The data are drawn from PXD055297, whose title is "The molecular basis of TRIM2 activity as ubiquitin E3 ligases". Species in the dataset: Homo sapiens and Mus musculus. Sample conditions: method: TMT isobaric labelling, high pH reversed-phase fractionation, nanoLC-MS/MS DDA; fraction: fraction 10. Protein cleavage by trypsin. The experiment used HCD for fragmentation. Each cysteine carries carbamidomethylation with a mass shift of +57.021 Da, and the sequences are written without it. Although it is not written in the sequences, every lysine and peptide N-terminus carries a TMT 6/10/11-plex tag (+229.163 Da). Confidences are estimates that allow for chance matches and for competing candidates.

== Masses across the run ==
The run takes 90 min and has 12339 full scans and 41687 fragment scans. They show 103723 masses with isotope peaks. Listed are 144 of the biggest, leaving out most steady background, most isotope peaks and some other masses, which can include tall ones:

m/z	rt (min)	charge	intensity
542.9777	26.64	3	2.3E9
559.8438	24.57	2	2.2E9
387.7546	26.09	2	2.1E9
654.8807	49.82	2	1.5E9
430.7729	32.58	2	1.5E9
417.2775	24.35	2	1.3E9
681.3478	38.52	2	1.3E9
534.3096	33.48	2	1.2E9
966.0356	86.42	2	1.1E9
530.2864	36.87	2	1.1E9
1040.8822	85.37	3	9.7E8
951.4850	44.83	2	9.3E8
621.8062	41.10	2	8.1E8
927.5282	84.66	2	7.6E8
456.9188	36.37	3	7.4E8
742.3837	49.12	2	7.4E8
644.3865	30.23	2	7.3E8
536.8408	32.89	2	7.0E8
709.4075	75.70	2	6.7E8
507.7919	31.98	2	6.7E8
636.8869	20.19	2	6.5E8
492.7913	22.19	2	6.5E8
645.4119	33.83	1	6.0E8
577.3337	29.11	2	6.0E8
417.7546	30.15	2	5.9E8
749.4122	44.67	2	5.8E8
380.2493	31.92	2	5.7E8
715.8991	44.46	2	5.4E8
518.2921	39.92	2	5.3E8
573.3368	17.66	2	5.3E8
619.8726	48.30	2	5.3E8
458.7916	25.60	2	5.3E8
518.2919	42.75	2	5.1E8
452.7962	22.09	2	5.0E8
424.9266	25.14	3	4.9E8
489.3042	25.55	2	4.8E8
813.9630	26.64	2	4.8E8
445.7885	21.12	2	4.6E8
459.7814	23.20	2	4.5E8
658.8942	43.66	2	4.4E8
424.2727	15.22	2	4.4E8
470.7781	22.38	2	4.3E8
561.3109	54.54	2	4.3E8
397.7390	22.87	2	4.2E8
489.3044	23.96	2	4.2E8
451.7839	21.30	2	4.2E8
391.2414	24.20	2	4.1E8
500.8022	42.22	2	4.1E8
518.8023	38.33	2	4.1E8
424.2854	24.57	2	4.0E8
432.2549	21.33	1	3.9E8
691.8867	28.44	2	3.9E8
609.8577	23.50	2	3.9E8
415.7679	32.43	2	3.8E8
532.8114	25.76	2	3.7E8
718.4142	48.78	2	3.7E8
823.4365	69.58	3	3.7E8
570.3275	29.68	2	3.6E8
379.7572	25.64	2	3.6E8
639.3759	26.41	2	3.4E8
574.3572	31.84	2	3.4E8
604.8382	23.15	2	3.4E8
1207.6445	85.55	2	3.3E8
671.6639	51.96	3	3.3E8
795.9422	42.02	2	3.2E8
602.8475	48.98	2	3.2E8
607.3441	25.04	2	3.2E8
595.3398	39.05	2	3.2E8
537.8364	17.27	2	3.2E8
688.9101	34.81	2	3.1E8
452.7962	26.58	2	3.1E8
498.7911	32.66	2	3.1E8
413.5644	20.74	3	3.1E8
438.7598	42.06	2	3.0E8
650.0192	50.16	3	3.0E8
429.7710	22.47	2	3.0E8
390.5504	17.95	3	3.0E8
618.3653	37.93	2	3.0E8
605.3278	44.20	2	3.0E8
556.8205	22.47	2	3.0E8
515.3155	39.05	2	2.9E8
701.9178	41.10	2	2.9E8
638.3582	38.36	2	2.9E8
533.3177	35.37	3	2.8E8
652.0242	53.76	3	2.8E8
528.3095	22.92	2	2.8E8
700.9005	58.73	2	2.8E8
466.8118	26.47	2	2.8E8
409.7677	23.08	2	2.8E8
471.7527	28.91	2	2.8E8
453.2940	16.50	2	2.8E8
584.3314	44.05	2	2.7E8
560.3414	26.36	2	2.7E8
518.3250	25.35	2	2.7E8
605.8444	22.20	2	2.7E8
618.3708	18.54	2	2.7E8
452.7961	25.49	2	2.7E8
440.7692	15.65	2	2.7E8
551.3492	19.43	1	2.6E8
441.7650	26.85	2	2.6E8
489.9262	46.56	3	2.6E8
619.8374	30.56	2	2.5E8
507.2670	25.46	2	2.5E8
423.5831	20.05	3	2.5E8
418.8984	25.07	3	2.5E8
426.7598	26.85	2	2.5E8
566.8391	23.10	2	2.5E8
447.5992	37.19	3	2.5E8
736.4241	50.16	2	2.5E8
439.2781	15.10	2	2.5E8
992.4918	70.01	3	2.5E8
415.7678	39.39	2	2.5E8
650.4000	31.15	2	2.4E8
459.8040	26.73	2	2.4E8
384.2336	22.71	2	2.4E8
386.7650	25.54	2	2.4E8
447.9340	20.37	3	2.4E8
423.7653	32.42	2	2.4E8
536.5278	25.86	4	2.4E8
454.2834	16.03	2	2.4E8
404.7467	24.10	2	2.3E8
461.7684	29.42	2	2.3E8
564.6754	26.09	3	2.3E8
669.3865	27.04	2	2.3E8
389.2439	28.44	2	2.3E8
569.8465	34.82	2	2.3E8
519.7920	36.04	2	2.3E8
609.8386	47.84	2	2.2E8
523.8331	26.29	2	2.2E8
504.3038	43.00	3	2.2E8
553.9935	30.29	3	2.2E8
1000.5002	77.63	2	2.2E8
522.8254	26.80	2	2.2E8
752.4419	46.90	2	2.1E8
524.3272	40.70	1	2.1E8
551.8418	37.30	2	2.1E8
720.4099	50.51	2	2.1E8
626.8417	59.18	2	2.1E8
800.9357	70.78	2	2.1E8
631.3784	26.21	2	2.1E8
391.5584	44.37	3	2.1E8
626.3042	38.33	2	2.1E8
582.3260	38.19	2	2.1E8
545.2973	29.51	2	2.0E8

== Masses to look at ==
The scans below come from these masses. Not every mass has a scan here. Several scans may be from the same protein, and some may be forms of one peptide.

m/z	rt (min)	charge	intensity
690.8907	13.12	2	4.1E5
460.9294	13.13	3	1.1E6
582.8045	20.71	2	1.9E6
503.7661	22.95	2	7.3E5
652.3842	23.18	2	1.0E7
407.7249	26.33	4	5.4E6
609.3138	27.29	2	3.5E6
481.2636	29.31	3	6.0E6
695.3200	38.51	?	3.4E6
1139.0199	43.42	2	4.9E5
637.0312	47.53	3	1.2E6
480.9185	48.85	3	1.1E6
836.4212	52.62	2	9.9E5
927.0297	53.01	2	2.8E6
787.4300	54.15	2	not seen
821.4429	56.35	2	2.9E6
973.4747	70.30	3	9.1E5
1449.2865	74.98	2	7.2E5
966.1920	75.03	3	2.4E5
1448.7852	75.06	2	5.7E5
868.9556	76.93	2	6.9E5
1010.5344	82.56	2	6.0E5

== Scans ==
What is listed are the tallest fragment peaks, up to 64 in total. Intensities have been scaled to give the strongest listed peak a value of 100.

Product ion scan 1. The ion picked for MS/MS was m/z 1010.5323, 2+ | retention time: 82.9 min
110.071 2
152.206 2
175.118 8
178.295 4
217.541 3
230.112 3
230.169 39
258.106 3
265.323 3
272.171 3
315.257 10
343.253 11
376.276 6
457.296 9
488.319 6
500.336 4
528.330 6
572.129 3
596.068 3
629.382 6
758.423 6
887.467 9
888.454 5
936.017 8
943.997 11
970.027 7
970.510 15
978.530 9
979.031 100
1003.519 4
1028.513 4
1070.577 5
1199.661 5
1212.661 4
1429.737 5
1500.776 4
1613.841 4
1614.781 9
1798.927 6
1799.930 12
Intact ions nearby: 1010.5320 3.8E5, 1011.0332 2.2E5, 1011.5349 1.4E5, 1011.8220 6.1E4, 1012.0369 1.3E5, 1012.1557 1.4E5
Ranked matches:
1) LNATEEM[+15.9949]LQQELLSR (confidence 0.99)
Annotation:
230.17	tag ion
343.25	b1
315.26	a1
887.47	b6
457.30	b2
978.53	p-CH4SO²⁺
175.12	y1
528.33	b3
629.38	b4
488.32	y4
758.42	b5
500.34	a3

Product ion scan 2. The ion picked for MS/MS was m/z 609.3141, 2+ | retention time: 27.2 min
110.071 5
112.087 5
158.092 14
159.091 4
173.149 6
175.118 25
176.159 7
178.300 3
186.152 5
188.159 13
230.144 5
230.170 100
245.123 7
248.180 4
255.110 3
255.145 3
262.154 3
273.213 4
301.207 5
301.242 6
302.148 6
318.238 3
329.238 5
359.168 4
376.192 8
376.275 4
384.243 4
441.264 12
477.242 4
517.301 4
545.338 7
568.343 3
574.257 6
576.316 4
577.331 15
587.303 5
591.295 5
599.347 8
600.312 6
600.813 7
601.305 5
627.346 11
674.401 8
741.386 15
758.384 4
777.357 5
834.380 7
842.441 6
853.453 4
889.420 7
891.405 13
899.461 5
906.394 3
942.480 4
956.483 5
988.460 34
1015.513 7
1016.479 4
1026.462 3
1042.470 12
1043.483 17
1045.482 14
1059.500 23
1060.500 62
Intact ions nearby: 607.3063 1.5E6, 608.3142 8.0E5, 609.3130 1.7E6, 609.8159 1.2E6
Ranked matches:
1) PGGWNTGGSR (confidence 0.99)
Annotation:
230.17	tag ion
175.12	y1
741.39	b5
158.09	y1-NH3
891.41	y9
441.26	b3
627.35	b4
376.19	y4
599.35	a4
834.38	y8
245.12	y2-NH3
600.81	p-NH3²⁺
600.31	p-H2O²⁺
842.44	b6
574.26	y6-NH3
302.15	y3-NH3
956.48	b8
777.36	y7
591.30	y6
112.09	immonium R-NH3
899.46	b7
359.17	y4-NH3
384.24	b2
159.09	immonium W
477.24	y5
262.15	y2

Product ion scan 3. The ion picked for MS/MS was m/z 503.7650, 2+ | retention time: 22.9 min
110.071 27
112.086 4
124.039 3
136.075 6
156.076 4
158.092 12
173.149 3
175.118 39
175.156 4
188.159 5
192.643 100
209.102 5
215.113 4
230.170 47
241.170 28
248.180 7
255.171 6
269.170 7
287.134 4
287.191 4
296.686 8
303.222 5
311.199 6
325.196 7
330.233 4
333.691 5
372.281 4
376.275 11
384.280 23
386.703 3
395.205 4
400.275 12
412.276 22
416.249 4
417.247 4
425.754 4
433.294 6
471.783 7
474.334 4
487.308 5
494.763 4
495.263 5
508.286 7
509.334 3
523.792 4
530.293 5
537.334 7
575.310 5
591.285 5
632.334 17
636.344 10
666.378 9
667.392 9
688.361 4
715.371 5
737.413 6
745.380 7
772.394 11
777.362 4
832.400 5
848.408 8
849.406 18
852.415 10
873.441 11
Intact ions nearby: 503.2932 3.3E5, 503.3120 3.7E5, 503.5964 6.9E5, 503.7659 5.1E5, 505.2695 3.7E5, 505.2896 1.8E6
Compared with scan 2, this peptide measures about 211.10 Da lighter. The peaks in common include that scan's y1 and y6. Shifted by that mass: scan 2's b4 to 416.25 (b1 here), b5 to 530.29 (b2 here), b7 to 688.36 (b4 here), b8 to 745.38 (b5 here).
Ranked matches:
1) WNTGGSR (confidence 0.75)
Annotation:
230.17	tag ion
175.12	y1
158.09	y1-NH3
745.38	b5
591.29	y6
530.29	b2
494.76	p-H2O²⁺
112.09	immonium R-NH3
688.36	b4
416.25	b1

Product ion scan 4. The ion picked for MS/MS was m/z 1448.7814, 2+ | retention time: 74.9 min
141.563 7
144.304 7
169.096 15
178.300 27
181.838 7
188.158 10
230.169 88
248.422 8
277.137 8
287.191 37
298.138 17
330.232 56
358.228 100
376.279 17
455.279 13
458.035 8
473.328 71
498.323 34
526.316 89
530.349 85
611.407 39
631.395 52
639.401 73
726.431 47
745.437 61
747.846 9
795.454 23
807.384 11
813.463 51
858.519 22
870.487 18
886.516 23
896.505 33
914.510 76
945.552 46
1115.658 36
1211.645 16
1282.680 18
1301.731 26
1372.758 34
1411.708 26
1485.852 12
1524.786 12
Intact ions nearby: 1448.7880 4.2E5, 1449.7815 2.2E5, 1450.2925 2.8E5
Ranked matches:
1) GAPAISSTPAEAELAGEGISINTGPK (confidence 0.99)
Annotation:
358.23	b2
526.32	b4
230.17	tag ion
530.35	y3
914.51	b8
639.40	b5
473.33	y2
745.44	y5
330.23	a2
631.40	y4
813.46	b7
726.43	b6
945.55	y7
611.41	a5
287.19	b1
1115.66	y9
1372.76	y12
498.32	a4
896.51	b8-H2O
1301.73	y11
886.52	a8
795.45	b7-H2O
858.52	y6
1282.68	b12
298.14	internal PAE
1211.65	b11
169.10	internal AP
455.28	b3
1485.85	y13

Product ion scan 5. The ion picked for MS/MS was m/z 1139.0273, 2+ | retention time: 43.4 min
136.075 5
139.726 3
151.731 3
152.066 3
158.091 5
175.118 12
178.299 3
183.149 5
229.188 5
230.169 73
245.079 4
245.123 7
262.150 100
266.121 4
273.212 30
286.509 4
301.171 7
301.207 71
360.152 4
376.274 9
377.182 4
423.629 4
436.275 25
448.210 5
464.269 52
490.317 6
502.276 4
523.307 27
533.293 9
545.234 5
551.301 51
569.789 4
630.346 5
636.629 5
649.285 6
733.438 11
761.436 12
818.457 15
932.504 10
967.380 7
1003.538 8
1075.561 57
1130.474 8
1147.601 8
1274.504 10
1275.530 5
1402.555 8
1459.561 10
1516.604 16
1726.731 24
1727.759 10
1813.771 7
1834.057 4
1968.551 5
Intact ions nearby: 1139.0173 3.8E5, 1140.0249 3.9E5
Ranked matches:
1) AYSPLGGGAGSYCASSNADSR (confidence 0.99)
Annotation:
262.15	y2
230.17	tag ion
301.21	b1
464.27	b2
551.30	b3
273.21	a1
523.31	a3
436.28	a2
1726.73	y18
1516.60	y16
818.46	b6
175.12	y1
761.44	b5
733.44	a5
932.50	b8
1274.50	y12
533.29	b3-H2O
1147.60	b11
1003.54	b9
1402.56	y14
967.38	y9
245.12	y2-NH3
1813.77	y19
649.29	y6
545.23	y5-NH3
136.08	immonium Y
630.35	b4-H2O
158.09	y1-NH3
448.21	y4
360.15	y3-NH3

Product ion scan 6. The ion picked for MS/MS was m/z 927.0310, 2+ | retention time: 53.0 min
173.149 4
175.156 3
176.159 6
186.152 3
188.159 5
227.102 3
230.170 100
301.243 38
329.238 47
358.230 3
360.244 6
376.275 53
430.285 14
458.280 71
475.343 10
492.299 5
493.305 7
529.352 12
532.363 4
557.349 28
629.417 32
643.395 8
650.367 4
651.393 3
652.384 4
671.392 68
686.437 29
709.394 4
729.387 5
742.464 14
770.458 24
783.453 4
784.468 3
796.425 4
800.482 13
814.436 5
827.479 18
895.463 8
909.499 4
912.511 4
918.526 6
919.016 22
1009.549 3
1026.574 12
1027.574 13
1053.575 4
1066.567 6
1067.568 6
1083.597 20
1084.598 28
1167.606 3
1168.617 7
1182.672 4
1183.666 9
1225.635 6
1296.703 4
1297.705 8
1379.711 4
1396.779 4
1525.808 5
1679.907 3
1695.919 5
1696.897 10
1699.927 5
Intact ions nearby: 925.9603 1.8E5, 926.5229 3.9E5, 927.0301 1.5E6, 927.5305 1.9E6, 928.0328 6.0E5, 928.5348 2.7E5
Ranked matches:
1) VEVNVGPENGPGVK (confidence 0.99)
Annotation:
230.17	tag ion
458.28	b2
671.39	b4
376.28	y1
329.24	b1
301.24	a1
629.42	y4
686.44	y5
557.35	b3
770.46	b5
1083.60	y9
827.48	b6
430.29	a2
742.46	a5
800.48	y6
1027.57	y8 iso1
1026.57	y8
529.35	a3
475.34	y2
643.40	a4
1067.57	y9-NH3 iso1
1066.57	y9-NH3
532.36	y3
783.45	y6-NH3
1053.58	b8
1296.70	y11
1182.67	y10
227.10	internal PE
1009.55	y8-NH3

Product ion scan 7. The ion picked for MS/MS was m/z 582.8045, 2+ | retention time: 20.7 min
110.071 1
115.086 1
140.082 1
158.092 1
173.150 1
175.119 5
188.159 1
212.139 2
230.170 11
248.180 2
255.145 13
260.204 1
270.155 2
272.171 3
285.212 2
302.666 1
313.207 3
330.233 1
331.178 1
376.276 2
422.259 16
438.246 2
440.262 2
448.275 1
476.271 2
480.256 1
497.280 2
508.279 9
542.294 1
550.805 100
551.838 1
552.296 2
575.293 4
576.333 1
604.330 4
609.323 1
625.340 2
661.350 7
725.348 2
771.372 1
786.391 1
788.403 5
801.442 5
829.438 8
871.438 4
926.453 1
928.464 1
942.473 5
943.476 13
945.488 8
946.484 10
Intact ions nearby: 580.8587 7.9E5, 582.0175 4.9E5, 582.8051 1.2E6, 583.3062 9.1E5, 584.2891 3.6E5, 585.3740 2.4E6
Ranked matches:
1) M[+15.9949]YQGPAPR (confidence 0.90)
Annotation:
550.81	p-CH4SO²⁺
255.15	y2-NH3
230.17	tag ion
829.44	b6-CH4SO
661.35	b4-CH4SO
175.12	y1
788.40	y7
604.33	b3-CH4SO
272.17	y2
497.28	y5
476.27	b2-CH4SO
725.35	b4
625.34	y6
440.26	y4
771.37	y7-NH3
158.09	y1-NH3
480.26	y5-NH3

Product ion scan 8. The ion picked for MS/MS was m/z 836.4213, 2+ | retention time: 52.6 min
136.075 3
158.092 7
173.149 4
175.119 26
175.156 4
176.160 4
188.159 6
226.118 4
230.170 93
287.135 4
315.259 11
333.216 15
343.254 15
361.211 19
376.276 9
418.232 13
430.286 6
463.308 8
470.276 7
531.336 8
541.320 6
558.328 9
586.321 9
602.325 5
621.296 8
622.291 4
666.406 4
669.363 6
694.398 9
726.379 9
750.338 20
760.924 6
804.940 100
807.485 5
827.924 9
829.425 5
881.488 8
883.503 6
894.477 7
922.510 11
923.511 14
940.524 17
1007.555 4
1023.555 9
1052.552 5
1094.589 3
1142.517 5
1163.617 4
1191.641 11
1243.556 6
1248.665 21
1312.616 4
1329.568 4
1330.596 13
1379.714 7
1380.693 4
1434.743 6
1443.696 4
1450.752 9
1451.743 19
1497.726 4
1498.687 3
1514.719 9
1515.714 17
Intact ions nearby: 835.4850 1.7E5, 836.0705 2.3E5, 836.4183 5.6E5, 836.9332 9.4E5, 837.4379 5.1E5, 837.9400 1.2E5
Ranked matches:
1) LSTYLDESGSQSR (confidence 0.99)
Annotation:
230.17	tag ion
175.12	y1
750.34	y7
343.25	b1
315.26	a1
922.51	b6
694.40	b4
531.34	b3
621.30	y6
158.09	y1-NH3
430.29	b2
807.49	b5
1497.73	b12
666.41	a4
136.08	immonium Y
Probably co-isolated: MGPAM[+15.9949]GPALGAGIER, 2+, precursor 836.94. Ions: b2 418.23, b4 586.32, y6 602.33, y9 883.50, y10 940.52

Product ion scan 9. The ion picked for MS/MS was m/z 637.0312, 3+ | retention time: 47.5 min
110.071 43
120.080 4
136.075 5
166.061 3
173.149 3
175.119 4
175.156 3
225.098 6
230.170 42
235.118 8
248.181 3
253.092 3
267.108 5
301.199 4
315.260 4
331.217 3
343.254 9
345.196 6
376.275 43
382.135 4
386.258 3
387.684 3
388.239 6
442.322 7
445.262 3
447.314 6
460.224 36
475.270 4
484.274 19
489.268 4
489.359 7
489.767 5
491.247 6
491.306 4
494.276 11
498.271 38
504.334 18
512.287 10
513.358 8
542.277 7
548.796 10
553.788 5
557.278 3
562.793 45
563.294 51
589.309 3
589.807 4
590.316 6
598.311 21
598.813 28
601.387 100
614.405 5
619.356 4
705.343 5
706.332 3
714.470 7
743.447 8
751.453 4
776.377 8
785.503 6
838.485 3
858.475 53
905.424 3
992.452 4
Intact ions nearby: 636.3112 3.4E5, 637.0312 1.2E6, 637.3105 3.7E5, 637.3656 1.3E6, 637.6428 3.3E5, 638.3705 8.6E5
Ranked matches:
1) IVATEDHEALPGAK (confidence 0.99)
Annotation:
601.39	y4
858.48	b6
563.29	b8²⁺ iso1
562.79	b8²⁺
110.07	immonium H
376.28	y1
230.17	tag ion
498.27	b7²⁺
598.81	b9²⁺ iso1
598.31	b9²⁺
504.33	y3
343.25	b1
513.36	b3
743.45	b5
714.47	y5
442.32	b2
785.50	y6
225.10	internal DH-CO
447.31	y2
614.41	b4
553.79	b8-H2O²⁺
489.77	b7-H2O²⁺ iso1
267.11	internal HE
315.26	a1
301.20	y4²⁺
489.27	b7-H2O²⁺
382.14	internal EDH
253.09	internal DH
589.31	b9-H2O²⁺

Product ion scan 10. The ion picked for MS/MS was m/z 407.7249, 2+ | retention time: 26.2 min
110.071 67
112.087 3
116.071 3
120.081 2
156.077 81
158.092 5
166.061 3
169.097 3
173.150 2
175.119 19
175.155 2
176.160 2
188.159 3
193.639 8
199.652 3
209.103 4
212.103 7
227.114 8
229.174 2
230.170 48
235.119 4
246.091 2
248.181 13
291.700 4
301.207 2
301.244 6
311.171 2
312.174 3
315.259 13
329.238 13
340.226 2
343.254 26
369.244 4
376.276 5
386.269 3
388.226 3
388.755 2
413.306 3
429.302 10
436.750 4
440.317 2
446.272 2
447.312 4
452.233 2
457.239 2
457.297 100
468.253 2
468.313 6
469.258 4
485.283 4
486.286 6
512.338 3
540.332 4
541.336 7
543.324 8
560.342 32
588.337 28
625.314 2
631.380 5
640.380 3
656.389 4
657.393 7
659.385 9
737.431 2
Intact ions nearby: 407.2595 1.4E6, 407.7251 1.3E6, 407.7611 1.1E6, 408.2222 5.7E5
Ranked matches: unknown

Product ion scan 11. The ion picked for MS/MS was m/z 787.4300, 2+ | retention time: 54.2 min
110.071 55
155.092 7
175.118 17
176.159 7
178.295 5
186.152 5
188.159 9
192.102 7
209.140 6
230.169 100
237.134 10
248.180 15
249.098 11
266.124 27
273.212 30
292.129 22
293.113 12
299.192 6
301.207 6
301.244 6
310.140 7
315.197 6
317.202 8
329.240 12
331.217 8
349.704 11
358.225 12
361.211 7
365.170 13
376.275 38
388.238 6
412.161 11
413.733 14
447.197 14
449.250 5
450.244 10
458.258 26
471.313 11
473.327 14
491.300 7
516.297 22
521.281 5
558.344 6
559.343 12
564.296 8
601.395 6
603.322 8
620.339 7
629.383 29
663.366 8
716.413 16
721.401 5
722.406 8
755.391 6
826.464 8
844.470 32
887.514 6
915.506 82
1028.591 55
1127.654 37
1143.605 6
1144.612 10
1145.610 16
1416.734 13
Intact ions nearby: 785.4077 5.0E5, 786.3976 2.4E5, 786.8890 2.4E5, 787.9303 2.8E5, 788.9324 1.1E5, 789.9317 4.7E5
Ranked matches:
1) GTQLSQAIVHQY (confidence 0.99)
Annotation:
230.17	tag ion
915.51	b7
110.07	immonium H
1028.59	b8
1127.65	b9
844.47	b6
629.38	b4
292.13	y2-H2O
516.30	b3
716.41	b5
447.20	y3
293.11	y2-NH3
826.46	b6-H2O
310.14	y2
887.51	a7
388.24	b2

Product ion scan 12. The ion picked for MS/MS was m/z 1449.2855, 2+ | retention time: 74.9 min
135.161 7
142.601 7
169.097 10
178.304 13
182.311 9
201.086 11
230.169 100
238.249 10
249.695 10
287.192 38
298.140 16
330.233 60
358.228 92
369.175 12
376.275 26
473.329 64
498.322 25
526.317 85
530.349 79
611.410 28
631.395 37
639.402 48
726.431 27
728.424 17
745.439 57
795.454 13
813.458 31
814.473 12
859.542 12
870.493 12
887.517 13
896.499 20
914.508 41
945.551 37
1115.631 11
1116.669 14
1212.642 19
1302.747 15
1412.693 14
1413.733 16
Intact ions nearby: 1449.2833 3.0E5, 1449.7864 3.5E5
Ranked matches:
1) GAPAISSTPAEAELAGEGISINTGPK at M+1 (confidence 0.99)
Annotation:
230.17	tag ion
358.23	b2
526.32	b4
530.35	y3
473.33	y2
330.23	a2
745.44	y5
639.40	b5
914.51	b8
287.19	b1
631.40	y4
945.55	y7
813.46	b7
611.41	a5
726.43	b6
376.28	y1
498.32	a4
896.50	b8-H2O
1212.64	y23-H2O²⁺
298.14	internal PAE
795.45	b7-H2O
369.18	internal PAEA
201.09	internal AE
169.10	internal AP

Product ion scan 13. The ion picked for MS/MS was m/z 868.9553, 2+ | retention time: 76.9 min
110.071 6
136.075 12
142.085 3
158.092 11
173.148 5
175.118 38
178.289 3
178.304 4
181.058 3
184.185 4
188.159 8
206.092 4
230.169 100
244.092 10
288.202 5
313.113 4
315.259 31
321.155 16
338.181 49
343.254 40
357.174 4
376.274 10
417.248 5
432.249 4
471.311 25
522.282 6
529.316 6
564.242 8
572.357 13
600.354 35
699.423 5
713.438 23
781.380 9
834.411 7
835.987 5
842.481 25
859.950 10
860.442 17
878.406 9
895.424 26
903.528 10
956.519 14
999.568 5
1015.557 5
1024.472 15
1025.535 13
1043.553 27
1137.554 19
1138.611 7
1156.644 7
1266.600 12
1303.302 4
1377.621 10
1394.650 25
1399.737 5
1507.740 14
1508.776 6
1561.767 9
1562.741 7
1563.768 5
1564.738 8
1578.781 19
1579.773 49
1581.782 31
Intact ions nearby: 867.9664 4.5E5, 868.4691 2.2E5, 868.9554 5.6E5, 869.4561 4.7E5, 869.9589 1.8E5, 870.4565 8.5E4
Ranked matches:
1) LQEIENSINEYR (confidence 0.99)
Annotation:
230.17	tag ion
338.18	y2
343.25	b1
175.12	y1
600.35	b3
315.26	a1
1043.55	b7
895.42	y7
471.31	b2
842.48	b5
1394.65	y11
713.44	b4
1137.55	y9
860.44	p-NH3²⁺
321.16	y2-NH3
1024.47	y8
956.52	b6
572.36	a3
1025.54	b7-H2O
136.08	immonium Y
1266.60	y10
158.09	y1-NH3
859.95	p-H2O²⁺
1377.62	y11-NH3
244.09	internal EN
878.41	y7-NH3
781.38	y6
564.24	y4-NH3
1156.64	b8
1399.74	b10
1015.56	a7
357.17	internal IEN

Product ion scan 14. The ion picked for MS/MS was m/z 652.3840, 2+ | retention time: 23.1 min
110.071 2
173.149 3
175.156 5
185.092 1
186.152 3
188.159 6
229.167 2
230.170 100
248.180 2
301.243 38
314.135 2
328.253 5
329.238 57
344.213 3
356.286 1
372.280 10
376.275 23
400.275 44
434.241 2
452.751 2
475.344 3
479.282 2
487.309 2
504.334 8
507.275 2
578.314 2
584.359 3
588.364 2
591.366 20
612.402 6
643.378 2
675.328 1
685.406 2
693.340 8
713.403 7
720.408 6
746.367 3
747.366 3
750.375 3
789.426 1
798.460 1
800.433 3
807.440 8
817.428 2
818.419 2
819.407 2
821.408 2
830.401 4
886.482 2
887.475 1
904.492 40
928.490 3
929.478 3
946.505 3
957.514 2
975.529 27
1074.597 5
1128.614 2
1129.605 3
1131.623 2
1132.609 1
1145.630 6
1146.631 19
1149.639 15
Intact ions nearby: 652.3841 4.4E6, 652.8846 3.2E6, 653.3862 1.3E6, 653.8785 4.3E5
Ranked matches:
1) VAPSESQK (confidence 0.99)
Annotation:
230.17	tag ion
329.24	b1
400.28	b2
904.49	y6
301.24	a1
975.53	y7
376.28	y1
591.37	y3
372.28	a2
807.44	y5
504.33	y2
713.40	b5
720.41	y4
928.49	b7
800.43	b6
584.36	b4
886.48	y6-H2O
643.38	p-H2O²⁺
685.41	a5
314.14	internal PSE
452.75	y6²⁺
957.51	y7-H2O
487.31	y2-NH3
185.09	internal PS
789.43	y5-H2O
887.48	y6-NH3

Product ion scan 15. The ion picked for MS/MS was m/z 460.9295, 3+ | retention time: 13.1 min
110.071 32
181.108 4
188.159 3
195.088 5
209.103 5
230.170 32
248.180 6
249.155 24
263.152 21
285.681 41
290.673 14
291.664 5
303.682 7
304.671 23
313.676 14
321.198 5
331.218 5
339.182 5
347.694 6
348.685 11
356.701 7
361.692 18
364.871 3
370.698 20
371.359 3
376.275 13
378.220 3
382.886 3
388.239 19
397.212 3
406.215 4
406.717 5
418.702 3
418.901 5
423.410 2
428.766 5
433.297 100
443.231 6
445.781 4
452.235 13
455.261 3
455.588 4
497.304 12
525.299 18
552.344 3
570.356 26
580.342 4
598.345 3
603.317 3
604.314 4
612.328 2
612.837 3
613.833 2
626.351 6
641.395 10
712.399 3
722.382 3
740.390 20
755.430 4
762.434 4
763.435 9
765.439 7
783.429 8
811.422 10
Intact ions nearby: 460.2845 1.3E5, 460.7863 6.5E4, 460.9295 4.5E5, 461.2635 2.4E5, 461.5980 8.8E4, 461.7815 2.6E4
Ranked matches:
1) TGHTNAHGK (confidence 0.99)
Annotation:
433.30	y2
285.68	y3²⁺
110.07	immonium H
230.17	tag ion
570.36	y3
304.67	b4-H2O²⁺
263.15	b3²⁺
370.70	b5²⁺
740.39	b5
388.24	b2
525.30	b3
361.69	b5-H2O²⁺
313.68	b4²⁺
376.28	y1
497.30	a3
641.40	y4
811.42	b6
783.43	a6
626.35	b4
321.20	y4²⁺
209.10	internal AH
331.22	b1
195.09	internal GH
755.43	y5
181.11	internal AH-CO
406.22	b6²⁺
378.22	y5²⁺
397.21	b6-H2O²⁺
552.34	y3-H2O
722.38	b5-H2O

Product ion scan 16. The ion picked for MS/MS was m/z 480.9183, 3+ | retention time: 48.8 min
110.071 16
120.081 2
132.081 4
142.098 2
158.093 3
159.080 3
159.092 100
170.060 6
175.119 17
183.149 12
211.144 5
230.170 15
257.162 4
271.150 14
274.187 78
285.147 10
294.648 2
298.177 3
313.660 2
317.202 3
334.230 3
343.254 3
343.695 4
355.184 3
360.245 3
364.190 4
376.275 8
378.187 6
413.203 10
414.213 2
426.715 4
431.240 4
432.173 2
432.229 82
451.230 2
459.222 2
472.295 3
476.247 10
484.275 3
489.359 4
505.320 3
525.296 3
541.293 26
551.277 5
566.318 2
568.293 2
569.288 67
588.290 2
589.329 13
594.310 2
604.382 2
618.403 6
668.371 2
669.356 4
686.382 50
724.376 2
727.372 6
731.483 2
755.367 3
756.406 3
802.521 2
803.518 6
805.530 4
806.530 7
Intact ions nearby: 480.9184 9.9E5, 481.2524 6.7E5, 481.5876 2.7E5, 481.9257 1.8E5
Ranked matches:
1) SDHWPLSDVR (confidence 0.99)
Annotation:
159.09	immonium W
432.23	b2
274.19	y2
569.29	b3
686.38	y6
541.29	a3
175.12	y1
110.07	immonium H
230.17	tag ion
589.33	y5
183.15	internal PL-CO
476.25	y4
413.20	internal PLSD
285.15	b3²⁺
378.19	b4²⁺
727.37	a4
211.14	internal PL
551.28	b3-H2O
257.16	y2-NH3
343.70	y6²⁺
669.36	y6-NH3
426.72	b5²⁺
158.09	y1-NH3
298.18	internal PLS
755.37	b4
317.20	b1
668.37	y6-H2O
459.22	y4-NH3

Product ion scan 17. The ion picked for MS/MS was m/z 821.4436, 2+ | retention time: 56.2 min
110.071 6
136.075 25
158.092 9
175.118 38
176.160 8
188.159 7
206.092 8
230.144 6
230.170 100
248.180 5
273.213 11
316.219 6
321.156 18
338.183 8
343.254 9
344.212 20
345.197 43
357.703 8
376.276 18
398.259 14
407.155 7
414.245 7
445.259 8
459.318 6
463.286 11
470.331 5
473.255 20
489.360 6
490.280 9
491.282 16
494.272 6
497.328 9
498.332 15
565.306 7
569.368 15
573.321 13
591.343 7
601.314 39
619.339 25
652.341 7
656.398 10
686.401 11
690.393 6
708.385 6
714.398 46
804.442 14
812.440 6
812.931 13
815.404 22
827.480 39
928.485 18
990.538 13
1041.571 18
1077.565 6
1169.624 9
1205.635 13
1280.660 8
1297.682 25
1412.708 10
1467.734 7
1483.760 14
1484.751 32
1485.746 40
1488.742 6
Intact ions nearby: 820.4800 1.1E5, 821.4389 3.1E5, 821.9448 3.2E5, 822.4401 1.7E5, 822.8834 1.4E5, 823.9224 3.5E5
Ranked matches:
1) DQQLIYSAGVYR (confidence 0.99)
Annotation:
230.17	tag ion
714.40	b4
345.20	b1
601.31	b3
827.48	b5
175.12	y1
136.08	immonium Y
1297.68	y11
815.40	y7
473.26	b2
1041.57	y9
321.16	y2-NH3
928.49	y8
990.54	b6
812.93	p-NH3²⁺
573.32	a3
1205.64	b9
686.40	a4
1169.62	y10
158.09	y1-NH3
445.26	a2
1280.66	y11-NH3
338.18	y2
652.34	y6
565.31	y5
494.27	y4
812.44	p-H2O²⁺

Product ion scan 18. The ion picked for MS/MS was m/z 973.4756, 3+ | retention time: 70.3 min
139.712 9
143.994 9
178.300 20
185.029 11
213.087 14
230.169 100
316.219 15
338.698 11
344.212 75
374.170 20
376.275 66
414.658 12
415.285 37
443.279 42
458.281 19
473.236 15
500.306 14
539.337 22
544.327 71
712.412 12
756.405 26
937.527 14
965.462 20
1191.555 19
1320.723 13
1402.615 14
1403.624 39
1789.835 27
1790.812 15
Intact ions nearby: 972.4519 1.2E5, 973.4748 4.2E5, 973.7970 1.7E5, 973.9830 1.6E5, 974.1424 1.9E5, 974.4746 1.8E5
Ranked matches: unidentified

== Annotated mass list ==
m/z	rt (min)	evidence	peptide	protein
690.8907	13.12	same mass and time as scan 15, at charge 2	TGHTNAHGK	Cpd
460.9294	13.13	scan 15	TGHTNAHGK	Cpd
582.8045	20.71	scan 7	M[+15.9949]YQGPAPR	Enpp3
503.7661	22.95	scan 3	WNTGGSR (uncertain)	Prnp, if the peptide is right
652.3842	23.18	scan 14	VAPSESQK	Enpp3
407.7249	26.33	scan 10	not assigned	-
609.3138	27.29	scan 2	PGGWNTGGSR	Prnp
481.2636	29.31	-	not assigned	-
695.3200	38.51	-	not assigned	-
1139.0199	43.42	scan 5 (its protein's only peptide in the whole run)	AYSPLGGGAGSYCASSNADSR	Saraf (rests on one peptide)
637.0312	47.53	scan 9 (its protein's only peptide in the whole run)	IVATEDHEALPGAK	Nat8l (rests on one peptide)
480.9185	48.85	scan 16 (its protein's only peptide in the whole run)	SDHWPLSDVR	Fibp (rests on one peptide)
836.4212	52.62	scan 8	LSTYLDESGSQSR	Focad
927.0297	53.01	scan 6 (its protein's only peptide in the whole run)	VEVNVGPENGPGVK	Armcx1 (rests on one peptide)
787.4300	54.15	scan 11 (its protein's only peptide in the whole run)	GTQLSQAIVHQY	Incenp (rests on one peptide)
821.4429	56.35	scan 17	DQQLIYSAGVYR	Anapc2
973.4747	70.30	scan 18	not assigned	-
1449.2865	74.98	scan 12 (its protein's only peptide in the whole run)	GAPAISSTPAEAELAGEGISINTGPK at M+1	Pdcl (rests on one peptide)
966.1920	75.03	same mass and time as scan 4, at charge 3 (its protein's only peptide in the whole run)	GAPAISSTPAEAELAGEGISINTGPK	Pdcl (rests on one peptide)
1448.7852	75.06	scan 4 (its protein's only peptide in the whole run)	GAPAISSTPAEAELAGEGISINTGPK	Pdcl (rests on one peptide)
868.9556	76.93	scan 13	LQEIENSINEYR	Frmd4b
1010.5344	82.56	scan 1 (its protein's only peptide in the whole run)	LNATEEM[+15.9949]LQQELLSR	Ppfibp1 (rests on one peptide)

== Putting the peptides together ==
- Scans 7 and 14: 2 peptides of Ectonucleotide pyrophosphatase/phosphodiesterase family member 3 (Enpp3, Q6DYE8). These scans cover residues 397-404 and 671-678 of its 874 residues.